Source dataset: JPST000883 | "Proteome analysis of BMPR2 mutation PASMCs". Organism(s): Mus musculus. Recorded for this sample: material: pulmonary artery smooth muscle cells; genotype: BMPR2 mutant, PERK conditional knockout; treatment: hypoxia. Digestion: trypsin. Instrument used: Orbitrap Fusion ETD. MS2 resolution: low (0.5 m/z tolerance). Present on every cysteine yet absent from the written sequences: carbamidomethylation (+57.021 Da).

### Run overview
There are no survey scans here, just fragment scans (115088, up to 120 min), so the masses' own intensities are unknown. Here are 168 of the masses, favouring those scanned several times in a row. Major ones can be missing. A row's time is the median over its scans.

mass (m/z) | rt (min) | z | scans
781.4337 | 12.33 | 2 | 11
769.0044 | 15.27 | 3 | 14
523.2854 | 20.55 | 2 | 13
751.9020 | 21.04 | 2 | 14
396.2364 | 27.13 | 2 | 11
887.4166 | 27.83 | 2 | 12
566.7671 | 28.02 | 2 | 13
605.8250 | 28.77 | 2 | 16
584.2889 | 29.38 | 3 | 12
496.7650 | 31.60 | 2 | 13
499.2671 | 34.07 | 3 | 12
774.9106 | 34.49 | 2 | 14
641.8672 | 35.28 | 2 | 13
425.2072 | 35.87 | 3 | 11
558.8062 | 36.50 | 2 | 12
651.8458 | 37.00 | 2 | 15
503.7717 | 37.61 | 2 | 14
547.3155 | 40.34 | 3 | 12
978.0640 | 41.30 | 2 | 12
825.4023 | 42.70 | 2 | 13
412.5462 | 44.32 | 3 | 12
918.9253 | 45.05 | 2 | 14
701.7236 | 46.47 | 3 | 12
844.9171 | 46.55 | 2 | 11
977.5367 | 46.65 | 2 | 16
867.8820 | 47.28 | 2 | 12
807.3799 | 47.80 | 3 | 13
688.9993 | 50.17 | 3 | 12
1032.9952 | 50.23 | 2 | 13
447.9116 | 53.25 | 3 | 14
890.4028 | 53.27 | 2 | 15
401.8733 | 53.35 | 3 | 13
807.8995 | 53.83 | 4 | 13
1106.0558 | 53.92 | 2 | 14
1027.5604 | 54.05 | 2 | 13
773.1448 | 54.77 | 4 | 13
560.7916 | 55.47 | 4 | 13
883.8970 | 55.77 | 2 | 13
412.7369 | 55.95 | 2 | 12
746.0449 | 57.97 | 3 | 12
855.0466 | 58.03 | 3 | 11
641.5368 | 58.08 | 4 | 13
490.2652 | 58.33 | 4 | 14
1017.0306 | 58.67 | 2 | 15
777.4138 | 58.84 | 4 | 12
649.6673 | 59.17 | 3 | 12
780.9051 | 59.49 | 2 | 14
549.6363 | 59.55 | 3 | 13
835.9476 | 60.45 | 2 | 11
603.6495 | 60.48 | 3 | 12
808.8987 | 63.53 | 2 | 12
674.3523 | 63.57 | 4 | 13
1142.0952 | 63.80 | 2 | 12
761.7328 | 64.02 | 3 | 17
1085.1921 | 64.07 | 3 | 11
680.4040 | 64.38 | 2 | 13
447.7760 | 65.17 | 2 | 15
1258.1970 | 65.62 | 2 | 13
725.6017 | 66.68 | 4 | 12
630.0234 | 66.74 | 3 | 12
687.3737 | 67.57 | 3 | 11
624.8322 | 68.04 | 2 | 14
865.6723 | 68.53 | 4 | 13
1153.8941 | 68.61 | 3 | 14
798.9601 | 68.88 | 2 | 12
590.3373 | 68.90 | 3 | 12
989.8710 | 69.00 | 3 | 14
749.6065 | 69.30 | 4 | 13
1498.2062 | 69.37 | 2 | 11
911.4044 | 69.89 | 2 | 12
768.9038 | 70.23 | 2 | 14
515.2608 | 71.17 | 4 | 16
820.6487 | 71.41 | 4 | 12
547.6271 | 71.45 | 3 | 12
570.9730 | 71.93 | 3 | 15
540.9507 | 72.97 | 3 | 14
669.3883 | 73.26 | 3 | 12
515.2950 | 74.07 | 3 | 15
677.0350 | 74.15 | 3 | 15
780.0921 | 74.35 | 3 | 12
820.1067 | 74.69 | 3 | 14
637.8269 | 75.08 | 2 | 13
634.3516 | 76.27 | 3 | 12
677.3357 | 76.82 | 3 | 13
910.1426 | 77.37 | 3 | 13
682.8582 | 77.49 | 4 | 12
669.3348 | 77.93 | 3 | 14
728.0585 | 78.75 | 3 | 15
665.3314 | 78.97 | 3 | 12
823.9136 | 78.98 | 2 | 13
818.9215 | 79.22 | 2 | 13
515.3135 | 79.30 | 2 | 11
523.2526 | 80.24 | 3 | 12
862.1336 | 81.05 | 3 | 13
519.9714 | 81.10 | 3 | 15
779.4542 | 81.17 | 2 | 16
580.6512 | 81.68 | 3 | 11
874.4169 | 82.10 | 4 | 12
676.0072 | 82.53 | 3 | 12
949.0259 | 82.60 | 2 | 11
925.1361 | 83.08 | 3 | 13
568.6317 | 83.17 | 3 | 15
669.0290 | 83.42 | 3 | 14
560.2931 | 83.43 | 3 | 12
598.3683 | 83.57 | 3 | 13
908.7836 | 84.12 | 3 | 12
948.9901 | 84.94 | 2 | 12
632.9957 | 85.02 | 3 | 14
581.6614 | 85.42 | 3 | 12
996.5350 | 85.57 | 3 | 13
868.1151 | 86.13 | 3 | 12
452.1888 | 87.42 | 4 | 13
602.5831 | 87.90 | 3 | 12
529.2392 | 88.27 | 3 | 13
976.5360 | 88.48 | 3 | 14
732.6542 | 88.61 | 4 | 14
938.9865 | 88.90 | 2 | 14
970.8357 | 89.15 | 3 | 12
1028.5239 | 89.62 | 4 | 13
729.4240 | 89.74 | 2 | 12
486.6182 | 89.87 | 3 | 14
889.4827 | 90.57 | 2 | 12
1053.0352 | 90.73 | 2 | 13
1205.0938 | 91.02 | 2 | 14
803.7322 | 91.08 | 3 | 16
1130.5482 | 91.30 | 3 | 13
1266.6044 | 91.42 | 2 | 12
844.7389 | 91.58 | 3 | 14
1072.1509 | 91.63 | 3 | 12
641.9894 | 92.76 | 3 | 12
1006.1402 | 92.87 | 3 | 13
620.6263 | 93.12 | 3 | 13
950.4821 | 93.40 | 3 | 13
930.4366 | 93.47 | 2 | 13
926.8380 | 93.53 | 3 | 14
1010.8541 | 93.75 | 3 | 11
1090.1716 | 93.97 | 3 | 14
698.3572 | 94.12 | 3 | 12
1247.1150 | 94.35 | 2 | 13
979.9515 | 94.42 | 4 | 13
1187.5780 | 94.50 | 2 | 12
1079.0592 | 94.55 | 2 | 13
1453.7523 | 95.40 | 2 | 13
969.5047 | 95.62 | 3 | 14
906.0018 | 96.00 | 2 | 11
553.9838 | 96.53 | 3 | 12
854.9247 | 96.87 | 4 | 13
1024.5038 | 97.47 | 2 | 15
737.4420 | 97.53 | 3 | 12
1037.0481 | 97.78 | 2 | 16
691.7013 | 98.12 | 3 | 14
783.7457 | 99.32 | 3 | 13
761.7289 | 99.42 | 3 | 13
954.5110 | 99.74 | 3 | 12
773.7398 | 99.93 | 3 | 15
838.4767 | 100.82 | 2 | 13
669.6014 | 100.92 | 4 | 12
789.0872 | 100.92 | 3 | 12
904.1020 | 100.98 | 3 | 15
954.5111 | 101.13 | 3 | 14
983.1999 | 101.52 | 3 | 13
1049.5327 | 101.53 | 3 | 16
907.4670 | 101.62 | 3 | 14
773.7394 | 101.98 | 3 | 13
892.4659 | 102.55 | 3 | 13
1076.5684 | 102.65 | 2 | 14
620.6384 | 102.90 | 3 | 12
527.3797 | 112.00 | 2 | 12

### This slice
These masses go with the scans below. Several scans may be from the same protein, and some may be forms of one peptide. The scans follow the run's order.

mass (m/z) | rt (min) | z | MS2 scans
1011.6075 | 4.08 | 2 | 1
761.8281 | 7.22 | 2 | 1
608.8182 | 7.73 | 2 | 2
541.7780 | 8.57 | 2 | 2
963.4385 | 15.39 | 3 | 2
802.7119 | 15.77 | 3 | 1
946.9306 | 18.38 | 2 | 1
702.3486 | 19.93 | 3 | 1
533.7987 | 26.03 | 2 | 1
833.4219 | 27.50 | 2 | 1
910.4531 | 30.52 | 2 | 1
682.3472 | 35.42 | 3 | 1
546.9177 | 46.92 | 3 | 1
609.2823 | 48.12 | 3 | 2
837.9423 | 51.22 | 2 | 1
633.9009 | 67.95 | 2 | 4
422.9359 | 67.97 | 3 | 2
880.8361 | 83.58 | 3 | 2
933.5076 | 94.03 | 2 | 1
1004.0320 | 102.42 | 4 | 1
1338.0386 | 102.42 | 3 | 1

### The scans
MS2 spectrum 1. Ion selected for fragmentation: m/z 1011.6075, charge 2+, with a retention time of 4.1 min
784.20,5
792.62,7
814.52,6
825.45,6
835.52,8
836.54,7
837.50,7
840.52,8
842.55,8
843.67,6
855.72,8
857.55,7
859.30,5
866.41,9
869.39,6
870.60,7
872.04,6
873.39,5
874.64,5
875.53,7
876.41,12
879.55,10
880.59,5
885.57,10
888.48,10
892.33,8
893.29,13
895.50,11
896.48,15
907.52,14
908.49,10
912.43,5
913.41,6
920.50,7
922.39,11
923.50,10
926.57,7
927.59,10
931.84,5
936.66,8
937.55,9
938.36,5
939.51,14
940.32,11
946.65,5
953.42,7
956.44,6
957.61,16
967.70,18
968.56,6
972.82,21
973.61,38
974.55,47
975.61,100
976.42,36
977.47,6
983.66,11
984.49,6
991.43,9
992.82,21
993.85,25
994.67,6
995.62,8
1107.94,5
Top candidate: unassigned

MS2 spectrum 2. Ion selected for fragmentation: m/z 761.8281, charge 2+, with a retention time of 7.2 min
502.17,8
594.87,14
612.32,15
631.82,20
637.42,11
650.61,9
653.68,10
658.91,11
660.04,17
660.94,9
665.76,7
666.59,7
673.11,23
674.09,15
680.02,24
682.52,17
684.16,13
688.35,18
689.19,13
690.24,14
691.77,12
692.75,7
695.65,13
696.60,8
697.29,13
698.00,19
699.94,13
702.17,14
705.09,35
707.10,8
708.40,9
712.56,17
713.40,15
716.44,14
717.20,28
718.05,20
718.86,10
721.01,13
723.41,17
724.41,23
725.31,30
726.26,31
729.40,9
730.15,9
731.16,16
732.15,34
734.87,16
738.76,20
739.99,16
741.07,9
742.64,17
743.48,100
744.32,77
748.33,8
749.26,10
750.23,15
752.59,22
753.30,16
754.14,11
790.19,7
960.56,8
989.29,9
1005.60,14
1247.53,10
Top candidate: FGTEKCEHEEEK (strong, 90%)
Source protein: Rab3 GTPase-activating protein catalytic subunit (Rab3gap1, Q80UJ7)
Fragment ions:
960.56  y7
688.35  y11^2
723.41  b6
989.29  b8
1247.53  b10

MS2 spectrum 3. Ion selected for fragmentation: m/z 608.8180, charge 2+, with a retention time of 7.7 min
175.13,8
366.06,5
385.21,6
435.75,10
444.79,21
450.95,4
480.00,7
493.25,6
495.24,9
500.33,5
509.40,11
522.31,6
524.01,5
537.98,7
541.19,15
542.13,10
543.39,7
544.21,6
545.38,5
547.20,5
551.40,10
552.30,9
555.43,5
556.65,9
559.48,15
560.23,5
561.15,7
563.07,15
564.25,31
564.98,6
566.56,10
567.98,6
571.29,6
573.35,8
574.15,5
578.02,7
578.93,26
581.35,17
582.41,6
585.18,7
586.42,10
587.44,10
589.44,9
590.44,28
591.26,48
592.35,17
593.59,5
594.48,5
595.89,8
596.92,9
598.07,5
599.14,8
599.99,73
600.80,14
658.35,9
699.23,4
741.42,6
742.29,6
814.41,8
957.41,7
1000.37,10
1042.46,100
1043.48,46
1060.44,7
Top candidate: AKEEAERLDR (very strong, 99%)
Source protein: Radixin (Rdx, P26043)
Fragment ions:
175.13  y1
559.48  y4
444.79  y7^2
509.40  y8^2
573.35  y9^2
658.35  b6
814.41  b7
1042.46  b9
385.21  y3-H2O
741.42  y6-H2O
742.29  y6-NH3
1000.37  y8-NH3
564.25  y9-H2O^2
599.99  parent-H2O^2
1043.48  b9 iso1

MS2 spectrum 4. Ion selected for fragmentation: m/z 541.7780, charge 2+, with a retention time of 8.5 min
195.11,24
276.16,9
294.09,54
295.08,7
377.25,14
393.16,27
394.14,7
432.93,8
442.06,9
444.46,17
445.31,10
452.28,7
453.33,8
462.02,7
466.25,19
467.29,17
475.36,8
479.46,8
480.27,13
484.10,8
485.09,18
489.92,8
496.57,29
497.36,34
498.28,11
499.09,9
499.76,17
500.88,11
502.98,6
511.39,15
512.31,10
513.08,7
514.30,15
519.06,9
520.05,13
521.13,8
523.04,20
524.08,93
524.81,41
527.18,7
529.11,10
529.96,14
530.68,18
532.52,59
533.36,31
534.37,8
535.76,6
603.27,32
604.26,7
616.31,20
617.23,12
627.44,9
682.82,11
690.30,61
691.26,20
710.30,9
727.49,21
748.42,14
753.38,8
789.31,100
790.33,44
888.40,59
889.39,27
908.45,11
Top candidate: GHVVSHGSFR (very strong, 99%)
Source protein: Cell migration-inducing and hyaluronan-binding protein (Cemip, Q8BI06)
Fragment ions:
466.25  y4
603.27  y5
690.30  y6
789.31  y7
888.40  y8
195.11  b2
294.09  b3
393.16  b4
480.27  b5
908.45  b9
276.16  b3-H2O
452.28  a5
532.52  parent-H2O^2
394.14  b4 iso1
604.26  y5 iso1
691.26  y6 iso1
790.33  y7 iso1
889.39  y8 iso1

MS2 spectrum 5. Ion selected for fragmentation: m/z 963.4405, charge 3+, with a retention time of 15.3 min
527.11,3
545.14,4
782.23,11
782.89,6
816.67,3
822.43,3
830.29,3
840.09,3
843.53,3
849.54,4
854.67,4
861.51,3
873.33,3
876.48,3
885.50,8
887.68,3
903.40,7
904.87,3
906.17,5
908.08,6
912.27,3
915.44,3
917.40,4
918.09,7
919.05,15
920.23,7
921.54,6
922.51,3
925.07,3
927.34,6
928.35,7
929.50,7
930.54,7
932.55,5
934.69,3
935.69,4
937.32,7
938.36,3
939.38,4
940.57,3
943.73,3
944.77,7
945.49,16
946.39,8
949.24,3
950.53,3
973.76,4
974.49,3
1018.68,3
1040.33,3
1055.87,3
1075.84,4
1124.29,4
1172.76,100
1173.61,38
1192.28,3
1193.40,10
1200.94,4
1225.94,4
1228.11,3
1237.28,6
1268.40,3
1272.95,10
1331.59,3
Top candidate: SEQAEPPAAADTHEAGDQNEAEKSHLR (strong, 90%)
Source protein: Na(+)/H(+) exchange regulatory cofactor NHE-RF1 (Nherf1, P70441)
Fragment ions:
1172.76  y22^2
1272.95  y24^2
545.14  b5
782.23  b16^2 or y22^3

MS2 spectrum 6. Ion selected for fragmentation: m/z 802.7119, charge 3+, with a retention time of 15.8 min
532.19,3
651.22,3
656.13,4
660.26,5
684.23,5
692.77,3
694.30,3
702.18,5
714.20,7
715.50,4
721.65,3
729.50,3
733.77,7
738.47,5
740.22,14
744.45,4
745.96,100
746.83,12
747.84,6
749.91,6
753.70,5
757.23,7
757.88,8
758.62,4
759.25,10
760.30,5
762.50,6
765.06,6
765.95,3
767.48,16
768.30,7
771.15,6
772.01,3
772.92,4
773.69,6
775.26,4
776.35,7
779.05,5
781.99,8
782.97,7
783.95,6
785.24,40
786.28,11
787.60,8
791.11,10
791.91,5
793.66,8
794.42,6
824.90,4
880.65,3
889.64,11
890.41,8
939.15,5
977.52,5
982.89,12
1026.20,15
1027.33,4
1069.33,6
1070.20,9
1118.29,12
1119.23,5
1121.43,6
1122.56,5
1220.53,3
Top candidate: GNPSSSVEDHIEYHGHKGSAAAR (very strong, 99%)
Source protein: Cell migration-inducing and hyaluronan-binding protein (Cemip, Q8BI06)
Fragment ions:
532.19  y6
660.26  y7
767.48  y14^2
889.64  y16^2
982.89  y18^2
1026.20  y19^2
1118.29  y21^2
745.96  y21^3

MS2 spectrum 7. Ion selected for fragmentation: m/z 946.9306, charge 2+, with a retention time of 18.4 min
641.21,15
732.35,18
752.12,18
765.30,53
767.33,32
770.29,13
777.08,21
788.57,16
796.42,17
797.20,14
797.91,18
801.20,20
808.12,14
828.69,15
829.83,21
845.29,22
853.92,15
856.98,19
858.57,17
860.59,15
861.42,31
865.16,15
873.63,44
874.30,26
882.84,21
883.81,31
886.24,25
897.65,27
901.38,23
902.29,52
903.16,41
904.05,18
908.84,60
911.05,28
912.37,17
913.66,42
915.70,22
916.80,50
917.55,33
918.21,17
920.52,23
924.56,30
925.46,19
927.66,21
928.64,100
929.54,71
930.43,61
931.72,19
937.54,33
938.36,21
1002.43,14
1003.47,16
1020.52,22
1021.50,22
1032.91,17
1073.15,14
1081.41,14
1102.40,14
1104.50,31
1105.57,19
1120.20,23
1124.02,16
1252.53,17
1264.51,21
Top candidate: GNPSSSVEDHIEYHGHK (very strong, 99%)
Source protein: Cell migration-inducing and hyaluronan-binding protein (Cemip, Q8BI06)
Fragment ions:
641.21  y5
770.29  y6
1020.52  y8
1264.51  y10
861.42  y15^2
1252.53  b12

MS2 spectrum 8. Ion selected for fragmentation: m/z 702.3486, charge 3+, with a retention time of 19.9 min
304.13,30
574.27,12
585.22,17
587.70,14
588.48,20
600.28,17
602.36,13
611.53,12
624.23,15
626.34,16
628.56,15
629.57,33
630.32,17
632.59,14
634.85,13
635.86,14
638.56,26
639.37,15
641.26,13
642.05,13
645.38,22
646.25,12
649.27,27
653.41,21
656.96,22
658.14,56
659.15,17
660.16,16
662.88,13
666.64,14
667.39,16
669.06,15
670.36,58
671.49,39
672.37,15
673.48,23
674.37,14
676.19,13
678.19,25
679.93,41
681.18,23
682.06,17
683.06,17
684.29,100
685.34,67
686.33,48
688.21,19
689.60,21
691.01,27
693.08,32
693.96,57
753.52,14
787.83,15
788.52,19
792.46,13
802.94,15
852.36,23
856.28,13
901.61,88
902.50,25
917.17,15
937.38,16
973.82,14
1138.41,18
Top candidate: AFHEDKKPSKLFEEDER (strong, 90%)
Source protein: PALM2-AKAP2 fusion protein (Pakap, O54931)
Fragment ions:
304.13  y2
937.38  y7
689.60  y11^2
753.52  y12^2
600.28  b5
856.28  b7
641.26  b11^2
901.61  b15^2

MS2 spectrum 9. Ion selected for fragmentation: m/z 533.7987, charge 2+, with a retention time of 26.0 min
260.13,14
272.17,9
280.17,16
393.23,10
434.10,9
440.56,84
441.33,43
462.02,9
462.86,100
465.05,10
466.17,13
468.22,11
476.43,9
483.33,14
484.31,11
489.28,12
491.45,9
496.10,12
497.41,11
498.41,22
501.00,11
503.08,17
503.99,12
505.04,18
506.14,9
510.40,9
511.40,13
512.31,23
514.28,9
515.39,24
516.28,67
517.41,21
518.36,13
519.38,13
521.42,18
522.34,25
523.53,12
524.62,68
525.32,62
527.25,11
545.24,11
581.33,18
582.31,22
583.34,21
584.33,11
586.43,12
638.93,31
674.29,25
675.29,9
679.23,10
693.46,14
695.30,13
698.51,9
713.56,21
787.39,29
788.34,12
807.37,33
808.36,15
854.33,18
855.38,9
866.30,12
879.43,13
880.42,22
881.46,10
Top candidate: AAHLEGVELK (very strong, 99%)
Source protein: Cell migration-inducing and hyaluronan-binding protein (Cemip, Q8BI06)
Fragment ions:
260.13  y2
545.24  y5
674.29  y6
787.39  y7
462.86  y8^2
498.41  y9^2
280.17  b3
393.23  b4
522.34  b5
807.37  b8
524.62  parent-H2O^2
675.29  y6 iso1
788.34  y7 iso1
808.36  b8 iso1

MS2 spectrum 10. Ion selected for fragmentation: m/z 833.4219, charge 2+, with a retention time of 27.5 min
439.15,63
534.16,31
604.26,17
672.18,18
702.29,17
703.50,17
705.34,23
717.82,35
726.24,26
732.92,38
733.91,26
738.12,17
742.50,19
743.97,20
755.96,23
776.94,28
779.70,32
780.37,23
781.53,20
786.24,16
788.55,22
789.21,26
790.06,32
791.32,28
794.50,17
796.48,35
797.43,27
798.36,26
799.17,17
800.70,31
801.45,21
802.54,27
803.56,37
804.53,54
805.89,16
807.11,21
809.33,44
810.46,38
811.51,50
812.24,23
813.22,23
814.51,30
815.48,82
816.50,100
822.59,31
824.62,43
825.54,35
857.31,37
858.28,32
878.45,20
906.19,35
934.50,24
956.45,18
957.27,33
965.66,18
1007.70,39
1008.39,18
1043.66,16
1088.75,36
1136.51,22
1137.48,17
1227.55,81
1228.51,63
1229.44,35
Top candidate: LGTVVHSDRFDTYR (strong, 90%)
Source protein: Cell migration-inducing and hyaluronan-binding protein (Cemip, Q8BI06)
Fragment ions:
439.15  y3
857.31  y6
776.94  y13^2
809.33  b8
1227.55  b11
791.32  b8-H2O
824.62  parent-H2O^2
1228.51  b11 iso1

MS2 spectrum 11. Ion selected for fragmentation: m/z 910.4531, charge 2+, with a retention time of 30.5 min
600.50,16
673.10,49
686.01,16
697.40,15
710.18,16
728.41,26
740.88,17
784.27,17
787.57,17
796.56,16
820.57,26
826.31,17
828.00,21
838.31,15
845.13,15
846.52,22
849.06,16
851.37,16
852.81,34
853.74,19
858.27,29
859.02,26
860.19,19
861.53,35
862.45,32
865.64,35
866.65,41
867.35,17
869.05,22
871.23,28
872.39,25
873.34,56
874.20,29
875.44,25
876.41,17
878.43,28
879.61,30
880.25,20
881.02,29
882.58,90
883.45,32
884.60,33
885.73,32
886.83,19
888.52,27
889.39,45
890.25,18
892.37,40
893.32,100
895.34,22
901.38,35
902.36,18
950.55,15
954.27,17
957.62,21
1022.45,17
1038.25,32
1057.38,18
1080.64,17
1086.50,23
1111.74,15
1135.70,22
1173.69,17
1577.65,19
Top candidate: SCIDGNSGTSIQSLRPK (strong, 90%)
Source protein: 1-acylglycerol-3-phosphate O-acyltransferase ABHD5 (Abhd5, Q9DBL9)
Fragment ions:
600.50  y5
728.41  y6
1086.50  y10
1173.69  y11
673.10  y13^2
892.37  b9
901.38  parent-H2O^2

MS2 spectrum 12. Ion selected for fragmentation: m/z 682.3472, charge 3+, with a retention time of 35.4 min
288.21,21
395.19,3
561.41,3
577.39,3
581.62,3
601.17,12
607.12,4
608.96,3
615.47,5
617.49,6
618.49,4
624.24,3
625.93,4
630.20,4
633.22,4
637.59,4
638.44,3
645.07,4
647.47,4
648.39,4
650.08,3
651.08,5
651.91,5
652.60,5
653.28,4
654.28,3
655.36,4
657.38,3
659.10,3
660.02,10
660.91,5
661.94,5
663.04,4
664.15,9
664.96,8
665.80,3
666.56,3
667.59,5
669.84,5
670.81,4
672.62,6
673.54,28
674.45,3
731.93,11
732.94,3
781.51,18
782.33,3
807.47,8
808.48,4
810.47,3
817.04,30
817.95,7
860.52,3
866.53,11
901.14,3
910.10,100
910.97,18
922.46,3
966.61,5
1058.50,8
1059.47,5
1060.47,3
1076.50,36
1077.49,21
Top candidate: ILSVAVNDEGSRNLDDTAR (very strong, 99%)
Source protein: Cell migration-inducing and hyaluronan-binding protein (Cemip, Q8BI06)
Fragment ions:
577.39  y5
617.49  y11^2
731.93  y13^2
781.51  y14^2
817.04  y15^2
866.53  y16^2
910.10  y17^2
966.61  y18^2
601.17  y17-H2O^3

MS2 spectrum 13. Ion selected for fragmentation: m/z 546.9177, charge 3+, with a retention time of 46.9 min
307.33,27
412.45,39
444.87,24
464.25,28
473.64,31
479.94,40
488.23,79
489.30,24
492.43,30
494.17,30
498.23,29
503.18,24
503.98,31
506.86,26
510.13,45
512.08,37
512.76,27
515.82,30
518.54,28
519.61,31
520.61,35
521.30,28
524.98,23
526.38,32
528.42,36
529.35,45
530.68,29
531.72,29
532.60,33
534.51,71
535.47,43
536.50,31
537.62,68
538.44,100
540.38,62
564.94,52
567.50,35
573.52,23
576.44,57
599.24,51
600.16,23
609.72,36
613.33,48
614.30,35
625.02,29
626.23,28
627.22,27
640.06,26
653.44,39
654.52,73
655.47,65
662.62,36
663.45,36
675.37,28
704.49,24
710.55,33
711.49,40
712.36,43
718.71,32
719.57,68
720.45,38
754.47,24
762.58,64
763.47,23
Top candidate: DDDFEFTGSHLTVR (moderate, 65%)
Source protein: Lysine-specific histone demethylase 1A (Kdm1a, Q6ZQ88), if the peptide is right
Fragment ions:
488.23  y4
712.36  y6
762.58  y13^2
464.25  b8^2
576.44  b10^2
489.30  y4 iso1

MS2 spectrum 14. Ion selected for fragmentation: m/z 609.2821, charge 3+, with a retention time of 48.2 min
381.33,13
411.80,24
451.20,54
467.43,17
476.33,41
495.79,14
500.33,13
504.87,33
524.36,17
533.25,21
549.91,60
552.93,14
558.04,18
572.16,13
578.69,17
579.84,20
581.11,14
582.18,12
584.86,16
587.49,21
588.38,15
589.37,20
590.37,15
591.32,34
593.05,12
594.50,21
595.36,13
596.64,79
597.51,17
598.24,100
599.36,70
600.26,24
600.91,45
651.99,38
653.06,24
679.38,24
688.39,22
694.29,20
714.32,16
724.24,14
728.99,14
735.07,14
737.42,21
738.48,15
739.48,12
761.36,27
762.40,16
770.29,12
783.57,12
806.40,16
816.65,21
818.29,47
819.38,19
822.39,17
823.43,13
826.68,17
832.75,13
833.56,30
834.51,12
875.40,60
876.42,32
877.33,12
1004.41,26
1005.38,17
Top candidate: TLHPGGMQEGGYFFER (very strong, 99%)
Source protein: Cell migration-inducing and hyaluronan-binding protein (Cemip, Q8BI06)
Fragment ions:
451.20  y3
598.24  y4
761.36  y5
381.33  y5^2
818.29  y6
875.40  y7
1004.41  y8
806.40  y14^2
694.29  b7
822.39  b8
411.80  b8^2
476.33  b9^2
504.87  b10^2
533.25  b11^2
688.39  b13^2
762.40  y5 iso1
819.38  y6 iso1
876.42  y7 iso1
1005.38  y8 iso1

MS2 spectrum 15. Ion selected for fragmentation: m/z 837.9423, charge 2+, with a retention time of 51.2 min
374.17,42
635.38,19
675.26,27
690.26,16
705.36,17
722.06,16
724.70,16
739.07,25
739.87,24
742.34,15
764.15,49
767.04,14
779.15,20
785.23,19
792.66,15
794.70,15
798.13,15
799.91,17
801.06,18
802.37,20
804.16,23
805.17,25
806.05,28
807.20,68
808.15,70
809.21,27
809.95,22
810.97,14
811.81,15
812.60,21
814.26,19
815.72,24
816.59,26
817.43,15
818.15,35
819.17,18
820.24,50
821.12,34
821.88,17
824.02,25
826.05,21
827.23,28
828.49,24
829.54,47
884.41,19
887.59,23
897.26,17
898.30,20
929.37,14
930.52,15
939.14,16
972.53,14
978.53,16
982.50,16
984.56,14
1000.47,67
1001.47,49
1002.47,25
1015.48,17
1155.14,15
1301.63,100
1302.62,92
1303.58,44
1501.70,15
Top candidate: SFGNLRPVLAMDAQR (strong, 90%)
Source protein: Integrin alpha-M (Itgam, P05555)
Fragment ions:
374.17  y3
804.16  y7
1000.47  y9
635.38  y11^2
794.70  y14^2
675.26  b6
984.56  b9
1301.63  b12
982.50  y9-H2O
1001.47  y9 iso1
1302.62  b12 iso1

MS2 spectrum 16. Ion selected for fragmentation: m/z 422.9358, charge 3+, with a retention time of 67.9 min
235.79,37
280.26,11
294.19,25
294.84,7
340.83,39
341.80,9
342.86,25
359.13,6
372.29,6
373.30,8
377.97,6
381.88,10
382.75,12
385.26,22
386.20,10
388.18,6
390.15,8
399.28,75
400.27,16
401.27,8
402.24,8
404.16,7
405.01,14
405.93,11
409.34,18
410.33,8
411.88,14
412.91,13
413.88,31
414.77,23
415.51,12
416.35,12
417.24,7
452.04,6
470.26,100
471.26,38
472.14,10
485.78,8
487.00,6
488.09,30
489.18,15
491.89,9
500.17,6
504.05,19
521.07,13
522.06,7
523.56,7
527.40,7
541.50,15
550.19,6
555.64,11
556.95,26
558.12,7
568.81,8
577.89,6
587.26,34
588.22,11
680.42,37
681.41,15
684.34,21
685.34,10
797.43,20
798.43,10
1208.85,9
Top candidate: IFQVVPIPVVR (very strong, 99%)
Source protein: Cell migration-inducing and hyaluronan-binding protein (Cemip, Q8BI06)
Fragment ions:
373.30  y3
470.26  y4
235.79  y4^2
680.42  y6
340.83  y6^2
504.05  y9^2
587.26  b5
294.19  b5^2
684.34  b6
342.86  b6^2
797.43  b7
399.28  b7^2
488.09  b4 or b9-H2O^2
471.26  y4 iso1
588.22  b5 iso1
681.41  y6 iso1
685.34  b6 iso1
798.43  b7 iso1

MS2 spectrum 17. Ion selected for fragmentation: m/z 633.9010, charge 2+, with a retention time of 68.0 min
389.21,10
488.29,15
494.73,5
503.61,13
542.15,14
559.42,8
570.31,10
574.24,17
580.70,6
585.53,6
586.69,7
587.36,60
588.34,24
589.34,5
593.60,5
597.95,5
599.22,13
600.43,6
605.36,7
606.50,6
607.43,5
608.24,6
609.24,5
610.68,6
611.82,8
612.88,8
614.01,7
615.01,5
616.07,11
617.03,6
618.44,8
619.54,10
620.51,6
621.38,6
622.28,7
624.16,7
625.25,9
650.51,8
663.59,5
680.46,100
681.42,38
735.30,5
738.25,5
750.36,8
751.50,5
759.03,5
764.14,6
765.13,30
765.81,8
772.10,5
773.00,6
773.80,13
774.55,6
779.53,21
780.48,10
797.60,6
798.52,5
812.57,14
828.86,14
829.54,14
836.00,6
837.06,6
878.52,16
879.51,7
Same neutral mass as scan 16, at another charge and at about the same time. The peaks in common include scan 16's b5, b7 and y6.
Top candidate: IFQVVPIPVVR (very strong, 99%)
Source protein: Cell migration-inducing and hyaluronan-binding protein (Cemip, Q8BI06)
Fragment ions:
680.46  y6
779.53  y7
878.52  y8
389.21  b3
488.29  b4
587.36  b5
797.60  b7
570.31  b5-NH3
588.34  b5 iso1
681.42  y6 iso1
879.51  y8 iso1

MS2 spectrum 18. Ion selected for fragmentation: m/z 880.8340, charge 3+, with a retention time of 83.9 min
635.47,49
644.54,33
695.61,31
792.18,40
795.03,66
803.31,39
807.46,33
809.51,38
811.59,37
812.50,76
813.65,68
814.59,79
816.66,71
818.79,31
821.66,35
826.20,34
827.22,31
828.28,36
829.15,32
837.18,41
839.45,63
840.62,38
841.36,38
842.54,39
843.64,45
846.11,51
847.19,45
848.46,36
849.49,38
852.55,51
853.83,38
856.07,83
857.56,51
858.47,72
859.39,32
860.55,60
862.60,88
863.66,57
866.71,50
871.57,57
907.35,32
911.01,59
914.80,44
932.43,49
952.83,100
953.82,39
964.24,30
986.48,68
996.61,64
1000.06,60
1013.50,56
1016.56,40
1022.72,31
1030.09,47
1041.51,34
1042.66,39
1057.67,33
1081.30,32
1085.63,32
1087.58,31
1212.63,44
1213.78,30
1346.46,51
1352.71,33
Top candidate: LKSIDNGIFVQLVQANSPASLVGLR picked at isotope +1 (very weak, 35%); else LKSIDN[+0.9840]GIFVQLVQANSPASLVGLR (very weak, 10%); else LKSIDNGIFVQ[+0.9840]LVQANSPASLVGLR (very weak, 5%); else LKSIDNGIFVQLVQ[+0.9840]ANSPASLVGLR (very weak, 5%)
Source protein: Syntenin-1 (Sdcbp, O08992), if the peptide is right
Fragment ions under the best match:
644.54  y6
812.50  y8
1013.50  y10
1212.63  y12
841.36  b8
1087.58  b10
914.80  b17^2
1213.78  y12 iso1

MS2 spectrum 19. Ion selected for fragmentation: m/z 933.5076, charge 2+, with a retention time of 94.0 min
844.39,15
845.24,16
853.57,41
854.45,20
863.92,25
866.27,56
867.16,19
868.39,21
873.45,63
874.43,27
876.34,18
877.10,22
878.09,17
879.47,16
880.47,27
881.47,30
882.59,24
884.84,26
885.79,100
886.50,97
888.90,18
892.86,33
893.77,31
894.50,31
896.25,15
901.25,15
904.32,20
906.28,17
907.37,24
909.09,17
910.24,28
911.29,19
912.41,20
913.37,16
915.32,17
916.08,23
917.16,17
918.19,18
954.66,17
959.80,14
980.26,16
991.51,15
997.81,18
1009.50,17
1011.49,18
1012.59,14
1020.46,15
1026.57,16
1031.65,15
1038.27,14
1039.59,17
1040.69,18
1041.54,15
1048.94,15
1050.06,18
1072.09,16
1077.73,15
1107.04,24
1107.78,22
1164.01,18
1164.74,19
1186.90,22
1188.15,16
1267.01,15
Top candidate: no peptide assigned

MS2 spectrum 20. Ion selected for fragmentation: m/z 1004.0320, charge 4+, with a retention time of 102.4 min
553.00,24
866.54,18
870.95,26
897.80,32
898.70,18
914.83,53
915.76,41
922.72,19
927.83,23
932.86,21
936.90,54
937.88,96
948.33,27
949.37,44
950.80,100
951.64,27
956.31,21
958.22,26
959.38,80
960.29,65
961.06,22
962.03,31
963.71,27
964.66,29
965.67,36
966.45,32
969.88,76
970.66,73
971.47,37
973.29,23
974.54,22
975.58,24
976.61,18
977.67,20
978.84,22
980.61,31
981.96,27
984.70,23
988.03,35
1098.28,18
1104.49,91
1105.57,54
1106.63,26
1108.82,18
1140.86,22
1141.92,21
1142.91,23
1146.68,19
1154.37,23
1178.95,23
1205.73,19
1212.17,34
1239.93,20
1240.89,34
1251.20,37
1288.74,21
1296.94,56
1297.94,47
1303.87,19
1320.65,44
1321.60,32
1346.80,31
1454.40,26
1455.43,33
Top candidate: QLTVQMMQNPQILAALQERLDGLVDTPTGYIESLPK picked at isotope +2 (very weak, 35%)
Source protein: Nucleosome assembly protein 1-like 1 (Nap1l1, P28656), if the peptide is right
Fragment ions:
1104.49  y10
1205.73  y11
1320.65  y12
1239.93  b22^2
1296.94  b23^2
1454.40  b26^2
1154.37  b20^2 or b10-NH3
1105.57  y10 iso1
1321.60  y12 iso1

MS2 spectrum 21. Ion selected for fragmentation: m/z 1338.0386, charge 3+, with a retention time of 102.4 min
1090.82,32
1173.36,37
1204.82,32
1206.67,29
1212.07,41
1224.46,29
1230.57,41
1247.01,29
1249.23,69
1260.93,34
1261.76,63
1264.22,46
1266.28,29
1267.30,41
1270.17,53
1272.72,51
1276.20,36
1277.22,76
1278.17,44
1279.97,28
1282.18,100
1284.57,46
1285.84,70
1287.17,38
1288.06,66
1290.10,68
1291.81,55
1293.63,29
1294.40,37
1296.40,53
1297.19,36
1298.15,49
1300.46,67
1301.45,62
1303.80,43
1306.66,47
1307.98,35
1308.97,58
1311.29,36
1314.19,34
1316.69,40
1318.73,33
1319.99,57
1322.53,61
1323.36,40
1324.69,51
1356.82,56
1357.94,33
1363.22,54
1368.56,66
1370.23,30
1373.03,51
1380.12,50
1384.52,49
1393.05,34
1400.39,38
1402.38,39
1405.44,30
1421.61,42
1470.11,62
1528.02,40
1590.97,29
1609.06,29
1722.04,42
Top candidate: not identified

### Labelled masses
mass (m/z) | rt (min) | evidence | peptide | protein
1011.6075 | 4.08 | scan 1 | unknown | -
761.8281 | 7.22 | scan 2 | FGTEKCEHEEEK | Rab3gap1
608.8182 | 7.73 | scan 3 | AKEEAERLDR | Rdx
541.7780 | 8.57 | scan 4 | GHVVSHGSFR | Cemip
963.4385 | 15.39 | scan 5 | SEQAEPPAAADTHEAGDQNEAEKSHLR | Nherf1
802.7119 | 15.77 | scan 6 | GNPSSSVEDHIEYHGHKGSAAAR | Cemip
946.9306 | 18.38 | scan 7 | GNPSSSVEDHIEYHGHK | Cemip
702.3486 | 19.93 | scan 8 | AFHEDKKPSKLFEEDER | Pakap
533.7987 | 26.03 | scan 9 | AAHLEGVELK | Cemip
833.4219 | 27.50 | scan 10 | LGTVVHSDRFDTYR | Cemip
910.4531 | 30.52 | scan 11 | SCIDGNSGTSIQSLRPK | Abhd5
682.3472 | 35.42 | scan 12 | ILSVAVNDEGSRNLDDTAR | Cemip
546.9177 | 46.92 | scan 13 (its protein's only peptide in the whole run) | DDDFEFTGSHLTVR (uncertain) | Kdm1a, if the peptide is right (rests on one peptide)
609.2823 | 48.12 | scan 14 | TLHPGGMQEGGYFFER | Cemip
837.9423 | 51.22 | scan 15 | SFGNLRPVLAMDAQR | Itgam
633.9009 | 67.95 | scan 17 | IFQVVPIPVVR | Cemip
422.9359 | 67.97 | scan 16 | IFQVVPIPVVR | Cemip
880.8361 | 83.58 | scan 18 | LKSIDNGIFVQLVQANSPASLVGLR picked at isotope +1 (only a guess) | Sdcbp, if the peptide is right
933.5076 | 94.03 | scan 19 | unknown | -
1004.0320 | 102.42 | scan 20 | QLTVQMMQNPQILAALQERLDGLVDTPTGYIESLPK picked at isotope +2 (only a guess) | Nap1l1, if the peptide is right
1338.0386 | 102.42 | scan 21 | unknown | -

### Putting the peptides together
- Scans 4, 6, 7, 9, 10, 12, 14, 16 and 17: 8 peptides of Cell migration-inducing and hyaluronan-binding protein (Cemip, Q8BI06). These scans cover residues 167-182, 198-211, 231-249, 276-298, 536-545, 1256-1265 and 1347-1357 of its 1361 residues.